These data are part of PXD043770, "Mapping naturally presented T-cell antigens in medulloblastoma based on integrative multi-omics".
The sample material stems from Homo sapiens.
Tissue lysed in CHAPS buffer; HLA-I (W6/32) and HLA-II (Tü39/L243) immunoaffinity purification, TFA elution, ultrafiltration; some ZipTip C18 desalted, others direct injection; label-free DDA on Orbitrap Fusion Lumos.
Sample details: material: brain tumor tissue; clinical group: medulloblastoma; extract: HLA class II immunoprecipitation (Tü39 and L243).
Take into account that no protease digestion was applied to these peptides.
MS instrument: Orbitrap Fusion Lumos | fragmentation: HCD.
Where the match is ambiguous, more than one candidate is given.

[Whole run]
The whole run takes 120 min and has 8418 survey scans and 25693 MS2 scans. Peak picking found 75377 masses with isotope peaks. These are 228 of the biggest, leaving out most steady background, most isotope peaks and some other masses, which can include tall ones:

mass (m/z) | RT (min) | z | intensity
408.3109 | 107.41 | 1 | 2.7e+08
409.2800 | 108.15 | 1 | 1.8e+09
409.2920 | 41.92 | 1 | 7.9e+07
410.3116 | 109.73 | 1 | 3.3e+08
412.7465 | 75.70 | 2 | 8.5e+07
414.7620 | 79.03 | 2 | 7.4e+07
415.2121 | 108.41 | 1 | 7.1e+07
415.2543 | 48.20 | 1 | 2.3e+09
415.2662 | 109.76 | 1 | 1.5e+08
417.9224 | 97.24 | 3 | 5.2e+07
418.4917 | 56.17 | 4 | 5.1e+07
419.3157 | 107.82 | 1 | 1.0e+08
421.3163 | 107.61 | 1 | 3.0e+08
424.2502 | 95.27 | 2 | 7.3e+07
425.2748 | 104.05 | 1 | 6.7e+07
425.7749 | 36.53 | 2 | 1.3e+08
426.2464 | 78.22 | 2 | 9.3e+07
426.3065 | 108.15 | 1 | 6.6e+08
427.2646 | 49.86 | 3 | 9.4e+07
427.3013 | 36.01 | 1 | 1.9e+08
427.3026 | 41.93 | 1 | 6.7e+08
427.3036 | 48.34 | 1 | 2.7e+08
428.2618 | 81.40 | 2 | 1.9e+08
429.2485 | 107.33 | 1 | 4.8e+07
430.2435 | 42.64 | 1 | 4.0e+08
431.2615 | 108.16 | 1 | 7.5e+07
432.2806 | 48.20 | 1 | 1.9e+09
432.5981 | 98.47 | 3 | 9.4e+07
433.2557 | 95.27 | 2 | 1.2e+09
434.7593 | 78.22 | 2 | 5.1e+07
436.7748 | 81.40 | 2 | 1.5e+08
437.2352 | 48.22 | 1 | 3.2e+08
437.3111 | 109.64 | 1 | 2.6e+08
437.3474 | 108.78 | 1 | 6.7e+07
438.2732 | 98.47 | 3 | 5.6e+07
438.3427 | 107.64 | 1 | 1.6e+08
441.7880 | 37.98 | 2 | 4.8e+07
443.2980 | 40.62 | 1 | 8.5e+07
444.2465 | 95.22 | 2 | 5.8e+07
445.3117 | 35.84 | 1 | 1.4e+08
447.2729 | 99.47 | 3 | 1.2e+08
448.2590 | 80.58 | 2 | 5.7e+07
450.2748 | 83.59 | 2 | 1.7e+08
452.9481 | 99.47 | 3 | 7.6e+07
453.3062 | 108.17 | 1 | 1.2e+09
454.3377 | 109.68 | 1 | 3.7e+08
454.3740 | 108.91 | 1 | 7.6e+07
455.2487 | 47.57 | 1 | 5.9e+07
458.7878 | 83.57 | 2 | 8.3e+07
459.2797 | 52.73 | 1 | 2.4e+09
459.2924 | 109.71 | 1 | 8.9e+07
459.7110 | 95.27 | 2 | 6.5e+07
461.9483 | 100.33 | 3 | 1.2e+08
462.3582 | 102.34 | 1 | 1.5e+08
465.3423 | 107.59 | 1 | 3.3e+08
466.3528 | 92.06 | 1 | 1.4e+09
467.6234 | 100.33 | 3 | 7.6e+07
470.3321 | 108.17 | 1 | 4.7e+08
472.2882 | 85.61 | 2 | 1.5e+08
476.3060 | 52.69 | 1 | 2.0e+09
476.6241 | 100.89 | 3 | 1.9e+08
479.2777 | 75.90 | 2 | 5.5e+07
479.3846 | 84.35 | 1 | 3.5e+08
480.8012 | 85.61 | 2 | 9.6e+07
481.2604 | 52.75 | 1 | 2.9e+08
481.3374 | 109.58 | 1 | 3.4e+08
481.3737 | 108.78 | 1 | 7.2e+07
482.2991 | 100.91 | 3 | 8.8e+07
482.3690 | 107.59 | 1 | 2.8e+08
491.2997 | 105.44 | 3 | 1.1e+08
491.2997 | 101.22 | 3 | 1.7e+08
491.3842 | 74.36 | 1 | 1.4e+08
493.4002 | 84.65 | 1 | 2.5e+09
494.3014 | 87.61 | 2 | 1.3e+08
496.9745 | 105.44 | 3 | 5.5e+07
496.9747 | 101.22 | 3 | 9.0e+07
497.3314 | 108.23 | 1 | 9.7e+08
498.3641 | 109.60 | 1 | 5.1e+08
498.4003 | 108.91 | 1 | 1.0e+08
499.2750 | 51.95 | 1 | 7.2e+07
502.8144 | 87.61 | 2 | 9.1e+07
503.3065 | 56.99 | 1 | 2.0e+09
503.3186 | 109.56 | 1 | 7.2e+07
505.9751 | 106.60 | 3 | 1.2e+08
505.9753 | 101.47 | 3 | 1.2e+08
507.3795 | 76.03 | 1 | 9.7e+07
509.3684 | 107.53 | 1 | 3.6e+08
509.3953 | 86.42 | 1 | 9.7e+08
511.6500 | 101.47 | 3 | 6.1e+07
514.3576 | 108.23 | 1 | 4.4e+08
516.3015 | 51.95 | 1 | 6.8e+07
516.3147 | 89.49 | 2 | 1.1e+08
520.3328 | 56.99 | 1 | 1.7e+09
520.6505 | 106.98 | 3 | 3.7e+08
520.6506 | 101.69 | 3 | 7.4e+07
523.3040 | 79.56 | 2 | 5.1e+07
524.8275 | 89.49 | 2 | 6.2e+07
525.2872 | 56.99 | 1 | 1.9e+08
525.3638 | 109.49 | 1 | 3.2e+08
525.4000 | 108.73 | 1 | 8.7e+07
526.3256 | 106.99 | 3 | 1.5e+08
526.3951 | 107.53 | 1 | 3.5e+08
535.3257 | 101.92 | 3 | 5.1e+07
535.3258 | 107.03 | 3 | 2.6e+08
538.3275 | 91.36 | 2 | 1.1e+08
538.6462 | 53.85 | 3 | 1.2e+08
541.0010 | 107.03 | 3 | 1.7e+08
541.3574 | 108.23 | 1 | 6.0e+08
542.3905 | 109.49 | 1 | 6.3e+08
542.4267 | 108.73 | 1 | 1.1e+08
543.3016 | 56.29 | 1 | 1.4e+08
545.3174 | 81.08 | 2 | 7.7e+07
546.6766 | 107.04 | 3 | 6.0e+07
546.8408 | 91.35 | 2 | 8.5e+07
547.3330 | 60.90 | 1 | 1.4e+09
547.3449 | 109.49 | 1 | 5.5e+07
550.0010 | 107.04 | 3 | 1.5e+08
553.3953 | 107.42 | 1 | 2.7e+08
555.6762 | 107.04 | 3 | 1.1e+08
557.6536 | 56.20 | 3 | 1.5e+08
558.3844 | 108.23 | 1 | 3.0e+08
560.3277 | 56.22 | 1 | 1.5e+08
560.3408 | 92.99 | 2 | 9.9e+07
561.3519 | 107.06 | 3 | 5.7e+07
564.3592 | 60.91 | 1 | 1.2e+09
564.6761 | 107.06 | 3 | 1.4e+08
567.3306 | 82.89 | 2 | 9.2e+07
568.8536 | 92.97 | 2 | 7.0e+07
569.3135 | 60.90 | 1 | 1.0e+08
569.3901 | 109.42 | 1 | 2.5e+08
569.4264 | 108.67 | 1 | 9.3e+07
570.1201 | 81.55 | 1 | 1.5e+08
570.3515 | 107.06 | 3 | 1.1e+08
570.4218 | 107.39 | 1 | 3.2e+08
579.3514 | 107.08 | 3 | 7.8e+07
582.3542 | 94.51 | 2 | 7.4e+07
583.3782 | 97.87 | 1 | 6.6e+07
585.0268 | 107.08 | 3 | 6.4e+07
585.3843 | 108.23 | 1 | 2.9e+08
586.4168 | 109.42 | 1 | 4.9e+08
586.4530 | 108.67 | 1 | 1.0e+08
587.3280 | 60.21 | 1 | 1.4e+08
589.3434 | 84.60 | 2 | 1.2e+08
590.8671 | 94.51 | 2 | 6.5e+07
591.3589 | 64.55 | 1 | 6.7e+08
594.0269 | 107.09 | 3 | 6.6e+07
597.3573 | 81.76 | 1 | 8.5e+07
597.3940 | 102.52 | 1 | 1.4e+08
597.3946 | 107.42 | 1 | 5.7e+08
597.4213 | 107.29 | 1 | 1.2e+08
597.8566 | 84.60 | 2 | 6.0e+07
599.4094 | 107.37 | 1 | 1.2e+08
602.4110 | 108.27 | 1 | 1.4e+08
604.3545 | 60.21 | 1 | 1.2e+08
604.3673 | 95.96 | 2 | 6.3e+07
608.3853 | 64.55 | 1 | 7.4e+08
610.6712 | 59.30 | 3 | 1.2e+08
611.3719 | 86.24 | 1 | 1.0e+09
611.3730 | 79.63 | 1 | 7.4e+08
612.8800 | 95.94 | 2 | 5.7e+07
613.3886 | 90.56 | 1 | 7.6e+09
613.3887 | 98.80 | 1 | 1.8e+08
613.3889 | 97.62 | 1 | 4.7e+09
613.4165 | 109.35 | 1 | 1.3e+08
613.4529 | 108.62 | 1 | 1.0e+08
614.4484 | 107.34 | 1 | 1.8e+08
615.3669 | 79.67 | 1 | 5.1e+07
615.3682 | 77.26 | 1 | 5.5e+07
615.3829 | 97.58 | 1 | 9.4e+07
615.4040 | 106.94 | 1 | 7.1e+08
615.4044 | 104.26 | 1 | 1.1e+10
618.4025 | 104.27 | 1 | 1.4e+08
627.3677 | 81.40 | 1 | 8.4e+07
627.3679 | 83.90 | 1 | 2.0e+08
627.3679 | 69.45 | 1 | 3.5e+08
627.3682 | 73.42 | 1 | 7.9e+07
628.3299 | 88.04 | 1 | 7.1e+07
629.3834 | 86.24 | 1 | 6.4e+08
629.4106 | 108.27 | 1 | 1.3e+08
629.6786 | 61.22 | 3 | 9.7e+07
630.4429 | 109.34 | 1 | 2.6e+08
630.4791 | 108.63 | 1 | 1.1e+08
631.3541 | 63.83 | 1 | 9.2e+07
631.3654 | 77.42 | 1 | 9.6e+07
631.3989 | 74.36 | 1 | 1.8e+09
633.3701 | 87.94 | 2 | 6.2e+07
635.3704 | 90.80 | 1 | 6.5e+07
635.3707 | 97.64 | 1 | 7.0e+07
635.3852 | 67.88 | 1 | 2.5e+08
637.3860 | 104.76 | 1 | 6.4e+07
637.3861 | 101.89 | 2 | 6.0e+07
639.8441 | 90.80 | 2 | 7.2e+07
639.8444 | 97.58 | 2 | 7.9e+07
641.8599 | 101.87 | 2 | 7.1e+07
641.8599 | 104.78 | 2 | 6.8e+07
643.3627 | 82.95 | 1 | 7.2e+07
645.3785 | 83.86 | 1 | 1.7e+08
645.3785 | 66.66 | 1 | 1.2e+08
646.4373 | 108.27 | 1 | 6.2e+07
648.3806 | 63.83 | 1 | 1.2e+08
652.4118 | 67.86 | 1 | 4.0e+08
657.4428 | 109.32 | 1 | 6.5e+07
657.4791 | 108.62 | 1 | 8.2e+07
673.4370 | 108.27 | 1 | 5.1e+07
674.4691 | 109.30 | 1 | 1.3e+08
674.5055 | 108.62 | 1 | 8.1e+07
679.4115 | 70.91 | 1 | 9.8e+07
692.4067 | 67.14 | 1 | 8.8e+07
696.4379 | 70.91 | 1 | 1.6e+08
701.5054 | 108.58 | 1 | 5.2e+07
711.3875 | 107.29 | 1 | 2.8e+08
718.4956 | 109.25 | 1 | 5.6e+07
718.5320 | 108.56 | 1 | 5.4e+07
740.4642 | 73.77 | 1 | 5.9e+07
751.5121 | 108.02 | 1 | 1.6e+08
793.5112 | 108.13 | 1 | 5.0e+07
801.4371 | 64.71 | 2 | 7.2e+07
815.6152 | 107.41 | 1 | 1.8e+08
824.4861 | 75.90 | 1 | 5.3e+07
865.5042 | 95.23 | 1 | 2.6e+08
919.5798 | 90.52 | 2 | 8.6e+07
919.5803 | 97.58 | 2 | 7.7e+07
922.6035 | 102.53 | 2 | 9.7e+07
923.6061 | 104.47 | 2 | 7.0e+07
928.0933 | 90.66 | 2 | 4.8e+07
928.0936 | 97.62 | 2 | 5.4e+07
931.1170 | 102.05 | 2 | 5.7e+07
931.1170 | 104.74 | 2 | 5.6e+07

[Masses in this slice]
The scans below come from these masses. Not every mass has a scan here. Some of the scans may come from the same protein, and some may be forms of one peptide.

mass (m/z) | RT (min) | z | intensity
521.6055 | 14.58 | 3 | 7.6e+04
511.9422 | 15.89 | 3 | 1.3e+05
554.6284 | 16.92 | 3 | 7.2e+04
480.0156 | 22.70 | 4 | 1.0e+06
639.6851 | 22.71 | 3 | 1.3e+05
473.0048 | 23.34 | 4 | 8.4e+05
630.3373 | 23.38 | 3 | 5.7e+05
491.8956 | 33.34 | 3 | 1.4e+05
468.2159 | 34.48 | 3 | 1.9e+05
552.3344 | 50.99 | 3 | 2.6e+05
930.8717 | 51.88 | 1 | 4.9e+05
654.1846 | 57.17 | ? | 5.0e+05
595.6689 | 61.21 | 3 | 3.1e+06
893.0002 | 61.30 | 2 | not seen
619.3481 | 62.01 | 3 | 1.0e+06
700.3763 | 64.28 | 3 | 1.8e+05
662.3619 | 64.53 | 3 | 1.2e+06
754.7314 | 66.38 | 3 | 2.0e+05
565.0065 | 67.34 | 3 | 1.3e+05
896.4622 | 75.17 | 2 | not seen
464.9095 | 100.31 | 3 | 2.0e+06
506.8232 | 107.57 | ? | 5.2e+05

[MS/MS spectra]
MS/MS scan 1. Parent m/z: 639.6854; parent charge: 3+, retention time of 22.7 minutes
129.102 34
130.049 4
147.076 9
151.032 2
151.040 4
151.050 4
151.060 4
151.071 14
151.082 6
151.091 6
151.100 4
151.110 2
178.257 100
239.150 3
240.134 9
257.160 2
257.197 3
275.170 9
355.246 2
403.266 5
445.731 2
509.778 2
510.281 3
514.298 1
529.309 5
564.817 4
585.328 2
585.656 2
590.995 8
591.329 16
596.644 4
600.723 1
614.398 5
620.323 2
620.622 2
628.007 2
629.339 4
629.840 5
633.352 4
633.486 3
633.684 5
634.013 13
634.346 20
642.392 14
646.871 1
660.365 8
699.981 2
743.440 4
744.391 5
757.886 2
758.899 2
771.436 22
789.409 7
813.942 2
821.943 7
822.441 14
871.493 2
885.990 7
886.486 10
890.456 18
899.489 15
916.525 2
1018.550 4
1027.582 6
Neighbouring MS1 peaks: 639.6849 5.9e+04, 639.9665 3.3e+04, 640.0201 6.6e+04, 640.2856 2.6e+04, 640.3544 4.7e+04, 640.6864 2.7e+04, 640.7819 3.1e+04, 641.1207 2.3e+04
Ranking:
  RVVSSIEQKTEGAEKKQ: confident, 99%
From: 14-3-3 protein zeta/delta (YWHAZ, P63104)
Assignments: y1-NH3 = 130.05, y1 = 147.08, b2-NH3 = 239.15, y2-H2O = 257.16, y2 = 275.17, b3 = 355.25, y3 = 403.27, y8²⁺ = 445.73, y9²⁺ = 509.78, b9²⁺ = 514.30, b5 = 529.31, b10²⁺ = 564.82, y5-H2O = 585.33, a6 = 614.40, b11²⁺ = 629.34, b11²⁺ 13C = 629.84, p-H2O³⁺ = 633.68, p-NH3³⁺ = 634.01, p-NH3³⁺ 13C = 634.35, b6 = 642.39, y6 = 660.37, a7 = 743.44, b14²⁺ = 757.89, b7 = 771.44, y7 = 789.41, b15²⁺ = 821.94, y15-H2O²⁺ = 822.44, a8 = 871.49, b16²⁺ = 885.99, b16²⁺ 13C = 886.49, y8 = 890.46, b8 = 899.49, y9 = 1018.55, b9 = 1027.58

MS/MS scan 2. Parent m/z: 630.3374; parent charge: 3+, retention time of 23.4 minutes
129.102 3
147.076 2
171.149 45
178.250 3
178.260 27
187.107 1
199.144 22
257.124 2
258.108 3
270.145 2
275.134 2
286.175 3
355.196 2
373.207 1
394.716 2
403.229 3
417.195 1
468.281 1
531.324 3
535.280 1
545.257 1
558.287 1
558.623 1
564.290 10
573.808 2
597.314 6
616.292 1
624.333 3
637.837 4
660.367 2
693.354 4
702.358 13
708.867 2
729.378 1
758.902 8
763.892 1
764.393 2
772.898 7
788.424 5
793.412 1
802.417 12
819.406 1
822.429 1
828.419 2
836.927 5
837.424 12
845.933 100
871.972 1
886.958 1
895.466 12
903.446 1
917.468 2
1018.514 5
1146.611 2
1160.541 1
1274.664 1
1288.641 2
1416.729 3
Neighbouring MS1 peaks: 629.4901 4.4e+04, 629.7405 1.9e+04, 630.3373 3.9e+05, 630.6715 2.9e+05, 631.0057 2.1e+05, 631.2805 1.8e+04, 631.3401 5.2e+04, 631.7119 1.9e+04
Ranking:
  VVSSIEQKTEGAEKKQQ: confident, 99%
From: 14-3-3 protein zeta/delta (YWHAZ, P63104)
Assignments: y1 = 147.08, a2 = 171.15, int. VS = 187.11, b2 = 199.14, y2-H2O = 257.12, y2-NH3 = 258.11, y2 = 275.13, b3 = 286.18, b4-H2O = 355.20, b4 = 373.21, y7²⁺ = 394.72, y3 = 403.23, int. SSIE = 417.20, b5-H2O = 468.28, y4 = 531.32, y14³⁺ = 535.28, y15³⁺ = 564.29, y10²⁺ = 573.81, y16³⁺ = 597.31, p-H2O³⁺ = 624.33, y11²⁺ = 637.84, y5 = 660.37, y12-H2O²⁺ = 693.35, y12²⁺ = 702.36, y13²⁺ = 758.90, y7 = 788.42, y14-H2O²⁺ = 793.41, y14²⁺ = 802.42, y15-H2O²⁺ = 836.93, y15-NH3²⁺ = 837.42, y15²⁺ = 845.93, b16²⁺ = 871.97, y16-NH3²⁺ = 886.96, y16²⁺ = 895.47, y8 = 917.47, y9 = 1018.51, y10 = 1146.61, y11 = 1274.66

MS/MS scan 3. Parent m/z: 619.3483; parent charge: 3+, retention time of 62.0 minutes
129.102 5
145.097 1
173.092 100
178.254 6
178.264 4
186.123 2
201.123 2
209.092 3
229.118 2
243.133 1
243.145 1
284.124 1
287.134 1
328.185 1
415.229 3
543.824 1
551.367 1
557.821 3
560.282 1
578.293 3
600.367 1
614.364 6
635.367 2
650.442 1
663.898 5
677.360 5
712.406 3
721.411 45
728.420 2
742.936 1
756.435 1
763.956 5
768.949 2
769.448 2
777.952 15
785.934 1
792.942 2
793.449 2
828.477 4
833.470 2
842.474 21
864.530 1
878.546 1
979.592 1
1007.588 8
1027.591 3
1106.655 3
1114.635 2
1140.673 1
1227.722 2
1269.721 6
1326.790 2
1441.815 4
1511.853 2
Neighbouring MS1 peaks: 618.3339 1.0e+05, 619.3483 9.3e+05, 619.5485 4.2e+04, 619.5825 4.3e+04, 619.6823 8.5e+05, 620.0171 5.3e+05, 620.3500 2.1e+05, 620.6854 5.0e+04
Ranking:
  ATGGKYVPRAILVDLEPG: confident, 99%
From: Tubulin beta chain (TUBB, P07437)
Assignments: a2 = 145.10, b2 = 173.09, int. GK = 186.12, int. DL-CO = 201.12, int. DL = 229.12, int. LE = 243.13, int. GGK = 243.15, y3-H2O = 284.12, b4 = 287.13, int. LVD = 328.19, b5 = 415.23, int. PRAIL = 551.37, b11²⁺ = 557.82, b6-H2O = 560.28, b6 = 578.29, b12²⁺ = 614.36, b13²⁺ = 663.90, b7 = 677.36, b14-H2O²⁺ = 712.41, b14²⁺ = 721.41, b15-H2O²⁺ = 768.95, b15-H2O²⁺ 13C = 769.45, b15²⁺ = 777.95, b16-H2O²⁺ = 833.47, b16²⁺ = 842.47, b11 = 1114.64, b12 = 1227.72, b13 = 1326.79, b14 = 1441.82

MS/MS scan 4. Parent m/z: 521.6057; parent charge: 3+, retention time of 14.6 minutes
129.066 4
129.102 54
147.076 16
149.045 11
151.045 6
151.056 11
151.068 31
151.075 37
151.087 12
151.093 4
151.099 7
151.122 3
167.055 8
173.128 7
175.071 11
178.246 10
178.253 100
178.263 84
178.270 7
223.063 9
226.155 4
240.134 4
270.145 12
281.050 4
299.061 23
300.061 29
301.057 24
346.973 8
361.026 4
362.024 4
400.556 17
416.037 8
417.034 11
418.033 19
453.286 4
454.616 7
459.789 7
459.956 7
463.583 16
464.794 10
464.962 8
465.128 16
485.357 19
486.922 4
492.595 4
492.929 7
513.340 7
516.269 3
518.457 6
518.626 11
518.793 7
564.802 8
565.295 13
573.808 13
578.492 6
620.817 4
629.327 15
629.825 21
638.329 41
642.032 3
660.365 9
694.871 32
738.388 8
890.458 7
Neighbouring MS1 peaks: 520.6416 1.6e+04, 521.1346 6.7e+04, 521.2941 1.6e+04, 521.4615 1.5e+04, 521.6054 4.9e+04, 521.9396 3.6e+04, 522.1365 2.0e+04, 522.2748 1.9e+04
Compared with scan 1, the neutral mass is about 354.24 Da lighter. Shared peaks include that scan's y1, y6 and y8. Moved by the same mass: that scan's b5 to 175.07 (b2 here).
Ranking:
  SSIEQKTEGAEKKQ: confident, 99%
From: 14-3-3 protein zeta/delta (YWHAZ, P63104)
Assignments: y1-H2O = 129.07, y1 = 147.08, b2 = 175.07, b3-H2O = 270.15, y12³⁺ = 463.58, y13³⁺ = 492.60, y10-H2O²⁺ = 564.80, y10-NH3²⁺ = 565.30, y10²⁺ = 573.81, y11-H2O²⁺ = 629.33, y11-H2O²⁺ 13C = 629.83, y11²⁺ = 638.33, y6 = 660.37, y12²⁺ = 694.87, y13²⁺ = 738.39, y8 = 890.46

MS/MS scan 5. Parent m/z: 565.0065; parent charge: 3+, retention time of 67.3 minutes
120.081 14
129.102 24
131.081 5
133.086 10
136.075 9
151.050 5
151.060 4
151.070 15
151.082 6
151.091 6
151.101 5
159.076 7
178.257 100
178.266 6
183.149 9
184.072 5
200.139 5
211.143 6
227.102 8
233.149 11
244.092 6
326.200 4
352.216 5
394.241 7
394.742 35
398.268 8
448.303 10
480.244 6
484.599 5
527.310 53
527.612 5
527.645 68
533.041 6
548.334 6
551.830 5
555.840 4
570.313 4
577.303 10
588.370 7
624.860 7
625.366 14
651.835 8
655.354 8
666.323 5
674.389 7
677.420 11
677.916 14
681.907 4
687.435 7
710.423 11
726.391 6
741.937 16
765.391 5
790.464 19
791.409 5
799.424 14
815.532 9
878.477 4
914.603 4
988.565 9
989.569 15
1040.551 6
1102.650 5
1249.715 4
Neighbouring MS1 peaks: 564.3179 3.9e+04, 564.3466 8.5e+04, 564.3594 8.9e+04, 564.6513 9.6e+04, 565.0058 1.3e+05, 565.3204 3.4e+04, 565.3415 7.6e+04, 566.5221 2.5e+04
Ranking:
  LPEGPVWVKVGKAVTL: confident, 99%
From: Basement membrane-specific heparan sulfate proteoglycan core protein (HSPG2, P98160)
Assignments: a2 = 183.15, b2 = 211.14, y2 = 233.15, y15³⁺ = 527.31, y15³⁺ 13C = 527.65, y6 = 588.37, y13²⁺ = 677.42, y13²⁺ 13C = 677.92, y7 = 687.44, y14²⁺ = 741.94, y15²⁺ = 790.46, y8 = 815.53, b8 = 878.48, y9 = 914.60, b9-H2O = 988.57

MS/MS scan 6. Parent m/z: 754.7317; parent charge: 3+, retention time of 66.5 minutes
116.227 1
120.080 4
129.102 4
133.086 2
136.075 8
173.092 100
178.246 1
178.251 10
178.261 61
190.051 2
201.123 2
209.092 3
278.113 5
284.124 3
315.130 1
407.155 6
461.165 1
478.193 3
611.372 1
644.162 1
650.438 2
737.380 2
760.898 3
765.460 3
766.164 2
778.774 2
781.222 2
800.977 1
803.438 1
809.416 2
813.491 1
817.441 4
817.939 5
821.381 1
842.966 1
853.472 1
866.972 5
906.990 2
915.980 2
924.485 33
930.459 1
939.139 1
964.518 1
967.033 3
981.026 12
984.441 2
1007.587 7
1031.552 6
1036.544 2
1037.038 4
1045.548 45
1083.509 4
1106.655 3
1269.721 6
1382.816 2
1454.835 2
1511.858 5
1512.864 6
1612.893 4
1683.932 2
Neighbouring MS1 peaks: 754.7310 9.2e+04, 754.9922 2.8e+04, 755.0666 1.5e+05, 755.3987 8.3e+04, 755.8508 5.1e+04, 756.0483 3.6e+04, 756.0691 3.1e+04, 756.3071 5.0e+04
Against scan 3, this peptide measures about 406.15 Da heavier. Moved by the same mass, divided by the ion's charge: scan 3's b5 to 821.38 (b8 here), b6 to 984.44 (b9 here), b7 to 1083.51 (b10 here), b11²⁺ to 760.90 (b14²⁺ here), b12²⁺ to 817.44 (b15²⁺ here).
Ranking:
  YNEATGGKYVPRAILVDLEPG: confident, 99%
From: Tubulin beta chain (TUBB, P07437)
Assignments: immonium Y = 136.08, y2 = 173.09, b2 = 278.11, y3-H2O = 284.12, int. NEA = 315.13, b3 = 407.16, b4-NH3 = 461.17, b4 = 478.19, int. PRAILV = 650.44, b14²⁺ = 760.90, b15²⁺ = 817.44, b15²⁺ 13C = 817.94, b8 = 821.38, b16²⁺ = 866.97, b17-NH3²⁺ = 915.98, b17²⁺ = 924.49, b18²⁺ = 981.03, b9 = 984.44, b19-H2O²⁺ = 1036.54, b19-NH3²⁺ = 1037.04, b19²⁺ = 1045.55, b10 = 1083.51, y16 = 1683.93

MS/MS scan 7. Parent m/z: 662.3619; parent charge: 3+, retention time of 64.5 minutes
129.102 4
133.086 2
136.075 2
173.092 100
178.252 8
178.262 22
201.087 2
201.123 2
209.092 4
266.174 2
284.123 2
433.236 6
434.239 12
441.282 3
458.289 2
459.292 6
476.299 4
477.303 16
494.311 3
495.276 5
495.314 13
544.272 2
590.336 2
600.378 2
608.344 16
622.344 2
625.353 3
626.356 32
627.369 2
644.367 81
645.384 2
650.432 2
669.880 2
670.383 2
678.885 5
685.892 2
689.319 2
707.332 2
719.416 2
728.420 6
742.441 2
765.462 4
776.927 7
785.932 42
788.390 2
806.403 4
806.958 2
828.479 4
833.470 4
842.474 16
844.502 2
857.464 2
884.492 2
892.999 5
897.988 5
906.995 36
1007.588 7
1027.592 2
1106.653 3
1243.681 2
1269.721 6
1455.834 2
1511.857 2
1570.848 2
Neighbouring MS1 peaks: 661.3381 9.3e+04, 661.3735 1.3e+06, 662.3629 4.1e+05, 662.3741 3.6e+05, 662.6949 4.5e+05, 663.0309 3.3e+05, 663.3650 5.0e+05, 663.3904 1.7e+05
Compared with scan 3, this peptide measures about 129.04 Da heavier. Shifted by that mass, divided by the ion's charge: scan 3's b5 to 544.27 (b6 here), b6 to 707.33 (b7 here), b7 to 806.40 (b8 here), b11 to 1243.68 (b12 here), b11²⁺ to 622.34 (b12²⁺ here).
Ranking:
  EATGGKYVPRAILVDLEPG: confident, 99%
From: Tubulin beta chain (TUBB, P07437)
Assignments: immonium Y = 136.08, y2 = 173.09, b2 = 201.09, b3-H2O = 284.12, b6 = 544.27, y11²⁺ = 590.34, b12²⁺ = 622.34, int. PRAILV = 650.43, b13-H2O²⁺ = 669.88, b13-H2O²⁺ 13C = 670.38, b13²⁺ = 678.89, b7-H2O = 689.32, b7 = 707.33, b14-H2O²⁺ = 719.42, b14²⁺ = 728.42, b15-H2O²⁺ = 776.93, b15²⁺ = 785.93, b8-H2O = 788.39, b8 = 806.40, b16-H2O²⁺ = 833.47, b16²⁺ = 842.47, y17-NH3²⁺ = 884.49, y17²⁺ = 893.00, b17-H2O²⁺ = 897.99, b17²⁺ = 907.00, b12 = 1243.68, b14 = 1455.83, b15 = 1570.85

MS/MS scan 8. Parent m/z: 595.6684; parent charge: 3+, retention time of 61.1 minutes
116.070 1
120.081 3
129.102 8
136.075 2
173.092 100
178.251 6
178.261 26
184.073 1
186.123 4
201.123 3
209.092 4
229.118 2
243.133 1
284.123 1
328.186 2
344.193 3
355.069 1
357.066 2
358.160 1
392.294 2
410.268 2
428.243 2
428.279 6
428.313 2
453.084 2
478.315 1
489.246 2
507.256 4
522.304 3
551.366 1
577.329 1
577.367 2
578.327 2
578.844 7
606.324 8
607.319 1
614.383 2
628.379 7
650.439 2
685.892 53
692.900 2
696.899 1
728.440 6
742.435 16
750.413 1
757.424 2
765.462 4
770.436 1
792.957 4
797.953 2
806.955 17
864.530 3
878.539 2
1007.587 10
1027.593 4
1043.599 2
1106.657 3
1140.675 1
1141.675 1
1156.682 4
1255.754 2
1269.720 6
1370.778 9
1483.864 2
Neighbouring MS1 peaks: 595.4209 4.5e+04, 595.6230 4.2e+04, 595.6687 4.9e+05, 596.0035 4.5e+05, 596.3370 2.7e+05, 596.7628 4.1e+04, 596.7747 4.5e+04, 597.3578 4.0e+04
Compared with scan 3, this peptide measures about 71.04 Da lighter. Moved by the same mass, divided by the ion's charge: scan 3's b5 to 344.19 (b4 here), b6 to 507.26 (b5 here), b7 to 606.32 (b6 here), b11 to 1043.60 (b10 here), b11²⁺ to 522.30 (b10²⁺ here).
Ranking:
  TGGKYVPRAILVDLEPG: confident, 99%
From: Tubulin beta chain (TUBB, P07437)
Assignments: immonium Y = 136.08, y2 = 173.09, int. GK = 186.12, int. DL-CO = 201.12, int. DL = 229.12, int. LE = 243.13, y3-H2O = 284.12, int. LVD = 328.19, b4 = 344.19, int. DLE = 358.16, b5-H2O = 489.25, b5 = 507.26, b10²⁺ = 522.30, int. PRAIL = 551.37, a6 = 578.33, b11²⁺ = 578.84, b6 = 606.32, b12²⁺ = 628.38, b13²⁺ = 685.89, b14²⁺ = 742.44, b15-H2O²⁺ = 797.95, b15²⁺ = 806.96, b10 = 1043.60, b11 = 1156.68, b12 = 1255.75, b13 = 1370.78, b14 = 1483.86

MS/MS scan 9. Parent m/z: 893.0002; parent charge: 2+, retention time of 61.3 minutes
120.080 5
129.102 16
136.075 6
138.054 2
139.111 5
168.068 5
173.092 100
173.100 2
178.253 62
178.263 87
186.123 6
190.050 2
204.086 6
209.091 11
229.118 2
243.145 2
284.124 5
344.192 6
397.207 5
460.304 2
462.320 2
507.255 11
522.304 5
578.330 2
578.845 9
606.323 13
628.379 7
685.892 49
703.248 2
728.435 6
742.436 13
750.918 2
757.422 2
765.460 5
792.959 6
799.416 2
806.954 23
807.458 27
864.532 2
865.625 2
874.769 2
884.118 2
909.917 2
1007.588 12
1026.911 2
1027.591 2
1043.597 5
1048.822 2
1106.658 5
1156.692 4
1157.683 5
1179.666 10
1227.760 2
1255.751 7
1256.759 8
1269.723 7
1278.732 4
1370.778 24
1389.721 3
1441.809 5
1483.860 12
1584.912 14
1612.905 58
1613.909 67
The same neutral mass as scan 8, at another charge and at about the same time. Recurring here: that scan's b12, b12²⁺, b13, b13²⁺, b14, b14²⁺, b15²⁺ and y2.
Ranking:
  TGGKYVPRAILVDLEPG: confident, 99%
From: Tubulin beta chain (TUBB, P07437)
Assignments: immonium Y = 136.08, y2 = 173.09, int. GK = 186.12, int. DL = 229.12, int. GGK = 243.15, y3-H2O = 284.12, b4 = 344.19, y4-H2O = 397.21, b5 = 507.26, b10²⁺ = 522.30, a6 = 578.33, b11²⁺ = 578.85, b6 = 606.32, b12²⁺ = 628.38, b13²⁺ = 685.89, b14²⁺ = 742.44, b15²⁺ = 806.95, b15²⁺ 13C = 807.46, b10 = 1043.60, y11 = 1179.67, a12 = 1227.76, b12 = 1255.75, b12 13C = 1256.76, y12 = 1278.73, b13 = 1370.78, y13 = 1441.81, b14 = 1483.86, a15 = 1584.91, b15 = 1612.91, b15 13C = 1613.91

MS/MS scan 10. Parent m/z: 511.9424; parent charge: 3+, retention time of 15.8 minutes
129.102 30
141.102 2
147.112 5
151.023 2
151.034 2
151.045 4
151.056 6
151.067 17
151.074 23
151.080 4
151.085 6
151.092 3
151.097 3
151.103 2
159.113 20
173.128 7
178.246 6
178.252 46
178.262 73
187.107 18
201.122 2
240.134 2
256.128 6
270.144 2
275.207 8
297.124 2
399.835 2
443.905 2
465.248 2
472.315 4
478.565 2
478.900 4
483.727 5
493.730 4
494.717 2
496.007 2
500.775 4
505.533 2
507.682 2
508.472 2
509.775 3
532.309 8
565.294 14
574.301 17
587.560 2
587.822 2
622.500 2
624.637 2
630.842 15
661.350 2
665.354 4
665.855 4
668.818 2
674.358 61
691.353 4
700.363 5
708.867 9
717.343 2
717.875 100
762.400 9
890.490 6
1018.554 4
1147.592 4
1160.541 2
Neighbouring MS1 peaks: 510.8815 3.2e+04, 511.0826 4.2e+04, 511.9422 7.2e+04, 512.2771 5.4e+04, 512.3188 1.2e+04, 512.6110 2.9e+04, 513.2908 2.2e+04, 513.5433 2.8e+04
Ranking:
  VSSIEQKTEGAEKK: confident, 99%
From: 14-3-3 protein zeta/delta (YWHAZ, P63104)
Assignments: y1-H2O = 129.10, y1 = 147.11, a2 = 159.11, int. SI-CO = 173.13, b2 = 187.11, int. SI = 201.12, b3-H2O = 256.13, y2 = 275.21, y9-H2O²⁺ = 500.78, y9²⁺ = 509.78, y5 = 532.31, y10-H2O²⁺ = 565.29, y10²⁺ = 574.30, y11²⁺ = 630.84, y6 = 661.35, y12-H2O²⁺ = 665.35, y12-H2O²⁺ 13C = 665.86, y12²⁺ = 674.36, y13-H2O²⁺ = 708.87, y13²⁺ = 717.88, y7 = 762.40, y8 = 890.49, y9 = 1018.55, y10 = 1147.59

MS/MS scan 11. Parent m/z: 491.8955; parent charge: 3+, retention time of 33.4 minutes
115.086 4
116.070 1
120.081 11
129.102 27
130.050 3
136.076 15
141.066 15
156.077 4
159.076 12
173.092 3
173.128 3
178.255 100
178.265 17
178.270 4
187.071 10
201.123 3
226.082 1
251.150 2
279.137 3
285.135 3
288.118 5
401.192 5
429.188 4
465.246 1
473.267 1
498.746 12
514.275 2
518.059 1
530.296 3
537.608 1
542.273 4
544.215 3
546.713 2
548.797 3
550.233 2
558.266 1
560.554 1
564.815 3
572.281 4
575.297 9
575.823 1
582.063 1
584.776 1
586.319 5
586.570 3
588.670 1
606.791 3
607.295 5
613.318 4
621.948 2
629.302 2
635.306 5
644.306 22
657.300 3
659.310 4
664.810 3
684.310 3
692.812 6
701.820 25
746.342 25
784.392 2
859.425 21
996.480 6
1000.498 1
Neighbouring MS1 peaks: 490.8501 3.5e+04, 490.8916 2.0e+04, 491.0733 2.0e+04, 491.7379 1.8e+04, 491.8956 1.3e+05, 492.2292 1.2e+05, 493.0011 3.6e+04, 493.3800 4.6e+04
Ranking:
  ADGSFHLSTRNPDG: confident, 99%
From: Basement membrane-specific heparan sulfate proteoglycan core protein (HSPG2, P98160)
Assignments: immonium F = 120.08, a2 = 159.08, b2 = 187.07, b3-H2O = 226.08, y3 = 288.12, int. GSFH = 429.19, y9²⁺ = 498.75, y5 = 558.27, y10²⁺ = 572.28, b11-H2O²⁺ = 584.78, y11-H2O²⁺ = 606.79, y12-H2O²⁺ = 635.31, y12²⁺ = 644.31, y6 = 659.31, y13-H2O²⁺ = 692.81, y13²⁺ = 701.82, y7 = 746.34, y8 = 859.43, y9 = 996.48

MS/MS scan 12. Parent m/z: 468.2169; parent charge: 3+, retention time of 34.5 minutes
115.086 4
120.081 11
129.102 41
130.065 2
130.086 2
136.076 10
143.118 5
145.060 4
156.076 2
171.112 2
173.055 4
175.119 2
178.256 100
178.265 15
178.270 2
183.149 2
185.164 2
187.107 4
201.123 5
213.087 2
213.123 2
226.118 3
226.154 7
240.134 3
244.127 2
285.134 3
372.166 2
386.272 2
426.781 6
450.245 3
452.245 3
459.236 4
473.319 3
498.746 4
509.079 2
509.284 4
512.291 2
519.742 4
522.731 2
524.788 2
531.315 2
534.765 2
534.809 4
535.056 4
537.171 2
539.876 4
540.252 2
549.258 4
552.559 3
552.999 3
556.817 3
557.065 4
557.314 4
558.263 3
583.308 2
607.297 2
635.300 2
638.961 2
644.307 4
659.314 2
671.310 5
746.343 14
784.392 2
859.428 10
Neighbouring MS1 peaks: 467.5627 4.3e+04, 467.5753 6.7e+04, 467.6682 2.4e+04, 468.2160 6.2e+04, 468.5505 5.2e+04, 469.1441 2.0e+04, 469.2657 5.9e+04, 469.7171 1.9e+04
Compared with scan 11, this peptide measures about 71.04 Da lighter. The peaks in common include scan 11's y5, y6, y7, y8, y9²⁺ and y12²⁺.
Ranking:
  DGSFHLSTRNPDG: confident, 99%
From: Basement membrane-specific heparan sulfate proteoglycan core protein (HSPG2, P98160)
Assignments: immonium F = 120.08, a2 = 145.06, b2 = 173.06, y9²⁺ = 498.75, y5-H2O = 540.25, b10-H2O²⁺ = 549.26, y5 = 558.26, y12-H2O²⁺ = 635.30, y12²⁺ = 644.31, y6 = 659.31, y7 = 746.34, y8 = 859.43

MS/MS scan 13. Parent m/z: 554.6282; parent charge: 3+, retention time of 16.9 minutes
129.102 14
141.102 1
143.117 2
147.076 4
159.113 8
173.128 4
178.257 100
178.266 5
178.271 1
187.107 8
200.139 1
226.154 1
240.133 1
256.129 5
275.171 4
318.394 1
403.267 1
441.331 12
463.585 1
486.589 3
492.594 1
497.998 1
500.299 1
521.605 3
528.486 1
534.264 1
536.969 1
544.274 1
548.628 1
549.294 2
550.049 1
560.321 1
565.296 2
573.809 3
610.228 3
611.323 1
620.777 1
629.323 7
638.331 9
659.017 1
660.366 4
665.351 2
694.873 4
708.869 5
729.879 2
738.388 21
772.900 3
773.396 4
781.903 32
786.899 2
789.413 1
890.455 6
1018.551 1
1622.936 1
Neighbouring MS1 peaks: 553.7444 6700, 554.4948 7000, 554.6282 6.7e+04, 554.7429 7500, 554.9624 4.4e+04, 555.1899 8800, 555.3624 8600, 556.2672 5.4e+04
Against scan 4, this peptide measures about 99.07 Da heavier. Recurring here: scan 4's y6, y8, y10²⁺, y11²⁺, y12²⁺, y12³⁺, y13²⁺ and y13³⁺.
Ranking:
  VSSIEQKTEGAEKKQ: confident, 99%
From: 14-3-3 protein zeta/delta (YWHAZ, P63104)
Assignments: y1 = 147.08, a2 = 159.11, b2 = 187.11, b3-H2O = 256.13, y2 = 275.17, y3 = 403.27, y12³⁺ = 463.59, y13³⁺ = 492.59, y14³⁺ = 521.61, p-H2O³⁺ = 548.63, y10-NH3²⁺ = 565.30, y10²⁺ = 573.81, y11-H2O²⁺ = 629.32, y11²⁺ = 638.33, y6 = 660.37, y12²⁺ = 694.87, y13-NH3²⁺ = 729.88, y13²⁺ = 738.39, y14-H2O²⁺ = 772.90, y14-NH3²⁺ = 773.40, y14²⁺ = 781.90, y7 = 789.41, y8 = 890.46, y9 = 1018.55

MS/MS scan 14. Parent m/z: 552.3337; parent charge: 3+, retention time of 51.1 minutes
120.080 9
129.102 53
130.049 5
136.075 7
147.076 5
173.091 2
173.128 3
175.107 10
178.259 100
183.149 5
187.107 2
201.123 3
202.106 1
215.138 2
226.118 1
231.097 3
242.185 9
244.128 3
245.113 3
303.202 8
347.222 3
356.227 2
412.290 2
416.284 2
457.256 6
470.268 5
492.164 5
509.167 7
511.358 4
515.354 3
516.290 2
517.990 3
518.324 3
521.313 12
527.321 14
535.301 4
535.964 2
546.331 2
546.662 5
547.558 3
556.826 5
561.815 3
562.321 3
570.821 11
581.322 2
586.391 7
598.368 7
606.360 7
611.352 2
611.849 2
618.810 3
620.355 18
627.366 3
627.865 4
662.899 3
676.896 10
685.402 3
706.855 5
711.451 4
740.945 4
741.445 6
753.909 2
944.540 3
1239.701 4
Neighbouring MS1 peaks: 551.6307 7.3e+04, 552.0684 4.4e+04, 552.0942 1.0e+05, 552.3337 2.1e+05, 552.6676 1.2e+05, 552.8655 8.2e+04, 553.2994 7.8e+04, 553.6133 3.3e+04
Ranking:
  ERLAKLSDGVAVLKVG: confident, 99%
From: 60 kDa heat shock protein, mitochondrial (HSPD1, P10809)
Assignments: y2 = 175.11, y3 = 303.20, b6-H2O²⁺ = 347.22, b6²⁺ = 356.23, int. AVLK = 412.29, y4 = 416.28, b8²⁺ = 457.26, b4 = 470.27, y5 = 515.35, b10²⁺ = 535.30, p-H2O³⁺ = 546.33, p-H2O³⁺ 13C = 546.66, b11-H2O²⁺ = 561.82, b11-H2O²⁺ 13C = 562.32, b11²⁺ = 570.82, y6 = 586.39, b5 = 598.37, b12-H2O²⁺ = 611.35, b12-H2O²⁺ 13C = 611.85, b12²⁺ = 620.36, b13²⁺ = 676.90, b6 = 711.45, b14²⁺ = 740.95, b14²⁺ 13C = 741.45, y10 = 944.54, b12 = 1239.70

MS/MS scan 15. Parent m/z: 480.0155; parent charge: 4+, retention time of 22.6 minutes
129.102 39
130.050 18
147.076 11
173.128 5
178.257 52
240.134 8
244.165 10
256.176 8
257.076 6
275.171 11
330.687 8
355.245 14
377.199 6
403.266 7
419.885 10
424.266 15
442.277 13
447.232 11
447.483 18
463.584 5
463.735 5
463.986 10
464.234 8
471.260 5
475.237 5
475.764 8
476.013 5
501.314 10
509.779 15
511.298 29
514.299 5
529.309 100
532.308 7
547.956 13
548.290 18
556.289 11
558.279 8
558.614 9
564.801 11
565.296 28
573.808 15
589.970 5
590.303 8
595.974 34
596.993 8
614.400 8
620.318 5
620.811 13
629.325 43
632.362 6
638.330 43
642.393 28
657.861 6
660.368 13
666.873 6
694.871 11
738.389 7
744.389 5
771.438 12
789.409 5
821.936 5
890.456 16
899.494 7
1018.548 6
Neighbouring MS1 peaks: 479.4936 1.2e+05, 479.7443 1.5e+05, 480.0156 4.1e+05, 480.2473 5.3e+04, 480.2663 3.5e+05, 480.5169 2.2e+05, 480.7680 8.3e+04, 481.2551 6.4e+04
The same neutral mass as scan 1, at another charge and at about the same time. Shared peaks include that scan's y1, y2, y3, y6, y7, y8, y9 and y9²⁺.
Ranking:
  RVVSSIEQKTEGAEKKQ: confident, 99%
From: 14-3-3 protein zeta/delta (YWHAZ, P63104)
Assignments: y1-NH3 = 130.05, y1 = 147.08, b2 = 256.18, y2 = 275.17, y6²⁺ = 330.69, b3 = 355.25, y3 = 403.27, b4-H2O = 424.27, b4 = 442.28, y12³⁺ = 463.58, a5 = 501.31, y9²⁺ = 509.78, b5-H2O = 511.30, b9²⁺ = 514.30, b5 = 529.31, y4 = 532.31, y10-H2O²⁺ = 564.80, y10-NH3²⁺ = 565.30, y10²⁺ = 573.81, a6 = 614.40, y11-H2O²⁺ = 629.33, y11²⁺ = 638.33, b6 = 642.39, y6 = 660.37, y12²⁺ = 694.87, y13²⁺ = 738.39, b7 = 771.44, y7 = 789.41, b15²⁺ = 821.94, y8 = 890.46, b8 = 899.49, y9 = 1018.55

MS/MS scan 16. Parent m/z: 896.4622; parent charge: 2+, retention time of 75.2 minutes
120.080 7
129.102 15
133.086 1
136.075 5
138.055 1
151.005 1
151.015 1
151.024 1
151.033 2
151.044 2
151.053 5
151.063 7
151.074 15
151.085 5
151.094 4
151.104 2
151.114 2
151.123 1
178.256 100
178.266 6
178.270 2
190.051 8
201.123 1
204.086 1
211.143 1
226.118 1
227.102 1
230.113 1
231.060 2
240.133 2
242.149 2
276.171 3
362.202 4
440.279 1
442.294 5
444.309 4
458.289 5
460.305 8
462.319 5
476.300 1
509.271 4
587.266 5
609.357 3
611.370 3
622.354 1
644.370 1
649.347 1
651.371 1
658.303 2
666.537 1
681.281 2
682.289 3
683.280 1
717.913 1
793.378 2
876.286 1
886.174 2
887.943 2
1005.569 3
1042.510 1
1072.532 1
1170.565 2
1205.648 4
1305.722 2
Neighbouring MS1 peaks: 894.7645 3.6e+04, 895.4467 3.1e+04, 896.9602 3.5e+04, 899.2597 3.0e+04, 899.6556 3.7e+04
Ranking:
  DDEKVAEAALQIFKNT: fairly confident, 90%
From: Sister chromatid cohesion protein PDS5 homolog B (PDS5B, Q9NTI5)
Assignments: immonium F = 120.08, b2 = 231.06, y3 = 362.20, y4 = 509.27, b5 = 587.27, y5 = 622.35, b6 = 658.30, p-NH3²⁺ = 887.94, y9 = 1005.57, b10 = 1042.51, b11 = 1170.57, y11 = 1205.65

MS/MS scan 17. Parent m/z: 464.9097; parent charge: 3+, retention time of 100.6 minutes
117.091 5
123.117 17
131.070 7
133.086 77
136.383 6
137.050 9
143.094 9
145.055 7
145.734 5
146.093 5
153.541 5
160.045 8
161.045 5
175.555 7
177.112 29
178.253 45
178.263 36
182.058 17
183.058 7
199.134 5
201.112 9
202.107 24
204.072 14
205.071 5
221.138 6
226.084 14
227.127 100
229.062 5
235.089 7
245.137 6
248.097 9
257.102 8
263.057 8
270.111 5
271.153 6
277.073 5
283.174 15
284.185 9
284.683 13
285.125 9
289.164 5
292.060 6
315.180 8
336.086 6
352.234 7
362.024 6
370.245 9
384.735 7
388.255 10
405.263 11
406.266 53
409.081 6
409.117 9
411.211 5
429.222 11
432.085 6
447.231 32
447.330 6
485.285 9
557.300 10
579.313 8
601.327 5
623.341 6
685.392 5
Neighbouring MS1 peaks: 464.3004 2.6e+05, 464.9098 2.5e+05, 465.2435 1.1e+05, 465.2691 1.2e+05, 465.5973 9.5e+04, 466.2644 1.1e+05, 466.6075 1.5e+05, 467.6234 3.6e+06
Ranking: no reliable match

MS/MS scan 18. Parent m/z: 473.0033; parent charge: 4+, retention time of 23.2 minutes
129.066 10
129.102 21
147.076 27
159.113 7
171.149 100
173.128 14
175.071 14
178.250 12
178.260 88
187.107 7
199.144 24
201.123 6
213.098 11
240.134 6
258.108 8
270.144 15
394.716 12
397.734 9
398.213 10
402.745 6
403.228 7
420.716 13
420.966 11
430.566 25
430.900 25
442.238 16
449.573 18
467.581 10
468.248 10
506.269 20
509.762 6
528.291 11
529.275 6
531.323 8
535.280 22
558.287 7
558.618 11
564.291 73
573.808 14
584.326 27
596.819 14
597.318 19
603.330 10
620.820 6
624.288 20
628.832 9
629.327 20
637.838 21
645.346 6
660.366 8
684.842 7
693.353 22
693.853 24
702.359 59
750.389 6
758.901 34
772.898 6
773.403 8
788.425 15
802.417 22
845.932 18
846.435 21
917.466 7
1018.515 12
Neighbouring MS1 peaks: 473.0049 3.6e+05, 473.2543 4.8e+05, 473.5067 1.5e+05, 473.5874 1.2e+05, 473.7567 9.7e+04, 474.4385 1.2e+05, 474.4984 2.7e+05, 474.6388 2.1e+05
Same neutral mass as scan 2, at another charge and at about the same time. Recurring here: that scan's y11²⁺, y12²⁺, y13²⁺, y14²⁺, y14³⁺, y15²⁺, y15³⁺ and y16³⁺.
Ranking:
  VVSSIEQKTEGAEKKQQ: confident, 99%
From: 14-3-3 protein zeta/delta (YWHAZ, P63104)
Assignments: y1-H2O = 129.07, y1 = 147.08, int. VS-CO = 159.11, a2 = 171.15, int. SI-CO = 173.13, int. SS = 175.07, int. VS = 187.11, b2 = 199.14, int. SI = 201.12, y2-NH3 = 258.11, y7²⁺ = 394.72, y3 = 403.23, y13³⁺ = 506.27, y9²⁺ = 509.76, y4 = 531.32, y14³⁺ = 535.28, y15³⁺ = 564.29, y10²⁺ = 573.81, y16³⁺ = 597.32, y11-H2O²⁺ = 628.83, y11-NH3²⁺ = 629.33, y11²⁺ = 637.84, y5 = 660.37, y12-H2O²⁺ = 693.35, y12-H2O²⁺ 13C = 693.85, y12²⁺ = 702.36, y13-NH3²⁺ = 750.39, y13²⁺ = 758.90, y7 = 788.43, y14²⁺ = 802.42, y15²⁺ = 845.93, y15²⁺ 13C = 846.44, y8 = 917.47, y9 = 1018.52

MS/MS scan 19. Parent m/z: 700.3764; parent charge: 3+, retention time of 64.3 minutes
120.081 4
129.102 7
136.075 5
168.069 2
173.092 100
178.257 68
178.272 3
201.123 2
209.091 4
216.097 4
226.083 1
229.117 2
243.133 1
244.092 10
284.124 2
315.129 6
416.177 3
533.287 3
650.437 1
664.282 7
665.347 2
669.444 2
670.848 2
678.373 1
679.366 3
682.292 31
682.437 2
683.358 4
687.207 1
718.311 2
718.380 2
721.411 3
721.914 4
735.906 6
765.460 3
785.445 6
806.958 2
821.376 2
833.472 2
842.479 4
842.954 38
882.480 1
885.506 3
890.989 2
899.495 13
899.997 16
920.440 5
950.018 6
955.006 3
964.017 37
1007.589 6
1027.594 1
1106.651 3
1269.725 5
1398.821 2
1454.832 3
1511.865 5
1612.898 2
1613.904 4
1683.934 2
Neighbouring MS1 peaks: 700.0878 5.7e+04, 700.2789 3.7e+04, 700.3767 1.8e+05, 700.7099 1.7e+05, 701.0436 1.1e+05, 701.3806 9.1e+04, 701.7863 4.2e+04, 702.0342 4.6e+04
Relative to scan 7, the neutral mass is about 114.04 Da heavier. Recurring here: that scan's y2. Shifted by that mass, divided by the ion's charge: scan 7's b2 to 315.13 (b3 here), b7 to 821.38 (b8 here), b8 to 920.44 (b9 here), b12²⁺ to 679.37 (b13²⁺ here), b13²⁺ to 735.91 (b14²⁺ here).
Ranking:
  NEATGGKYVPRAILVDLEPG: confident, 99%
From: Tubulin beta chain (TUBB, P07437)
Assignments: immonium Y = 136.08, y2 = 173.09, int. DL-CO = 201.12, a2 = 216.10, b2-H2O = 226.08, int. DL = 229.12, int. LE = 243.13, b2 = 244.09, y3-H2O = 284.12, b3 = 315.13, b4 = 416.18, int. PRAILV = 650.44, b13-NH3²⁺ = 670.85, b13²⁺ = 679.37, y13²⁺ = 721.41, y13²⁺ 13C = 721.91, b14²⁺ = 735.91, b15²⁺ = 785.45, b8 = 821.38, y16-H2O²⁺ = 833.47, y16²⁺ = 842.48, b16²⁺ = 842.95, b17-NH3²⁺ = 890.99, b17²⁺ = 899.50, b17²⁺ 13C = 900.00, b9 = 920.44, b18-H2O²⁺ = 955.01, b18²⁺ = 964.02, y16 = 1683.93

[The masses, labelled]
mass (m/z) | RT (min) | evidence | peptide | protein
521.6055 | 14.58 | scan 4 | SSIEQKTEGAEKKQ | YWHAZ
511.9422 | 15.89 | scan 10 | VSSIEQKTEGAEKK | YWHAZ
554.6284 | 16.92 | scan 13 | VSSIEQKTEGAEKKQ | YWHAZ
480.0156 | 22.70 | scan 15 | RVVSSIEQKTEGAEKKQ | YWHAZ
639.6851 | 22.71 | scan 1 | RVVSSIEQKTEGAEKKQ | YWHAZ
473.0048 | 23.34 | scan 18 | VVSSIEQKTEGAEKKQQ | YWHAZ
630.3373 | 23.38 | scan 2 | VVSSIEQKTEGAEKKQQ | YWHAZ
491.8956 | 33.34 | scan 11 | ADGSFHLSTRNPDG | HSPG2
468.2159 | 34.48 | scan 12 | DGSFHLSTRNPDG | HSPG2
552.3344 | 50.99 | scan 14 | ERLAKLSDGVAVLKVG | HSPD1
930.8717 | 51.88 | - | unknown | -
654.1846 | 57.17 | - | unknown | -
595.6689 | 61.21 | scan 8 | TGGKYVPRAILVDLEPG | TUBB
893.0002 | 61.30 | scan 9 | TGGKYVPRAILVDLEPG | TUBB
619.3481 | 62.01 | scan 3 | ATGGKYVPRAILVDLEPG | TUBB
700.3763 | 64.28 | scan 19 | NEATGGKYVPRAILVDLEPG | TUBB
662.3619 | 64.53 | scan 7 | EATGGKYVPRAILVDLEPG | TUBB
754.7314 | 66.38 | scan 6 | YNEATGGKYVPRAILVDLEPG | TUBB
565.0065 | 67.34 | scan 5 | LPEGPVWVKVGKAVTL | HSPG2
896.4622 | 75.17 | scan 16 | DDEKVAEAALQIFKNT | PDS5B
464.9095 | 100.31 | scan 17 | unknown | -
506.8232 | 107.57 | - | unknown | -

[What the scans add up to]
- Scans 1, 2, 4, 10, 13, 15 and 18: 5 peptides of 14-3-3 protein zeta/delta (YWHAZ, P63104). These scans cover residues 60-77 of its 245 residues.
- Scans 3, 6, 7, 8, 9 and 19: 5 peptides of Tubulin beta chain (TUBB, P07437). These scans cover residues 51-71 of its 444 residues.
- Scans 5, 11 and 12: 3 peptides of Basement membrane-specific heparan sulfate proteoglycan core protein (HSPG2, P98160). These scans cover residues 907-920 and 3117-3132 of its 4391 residues.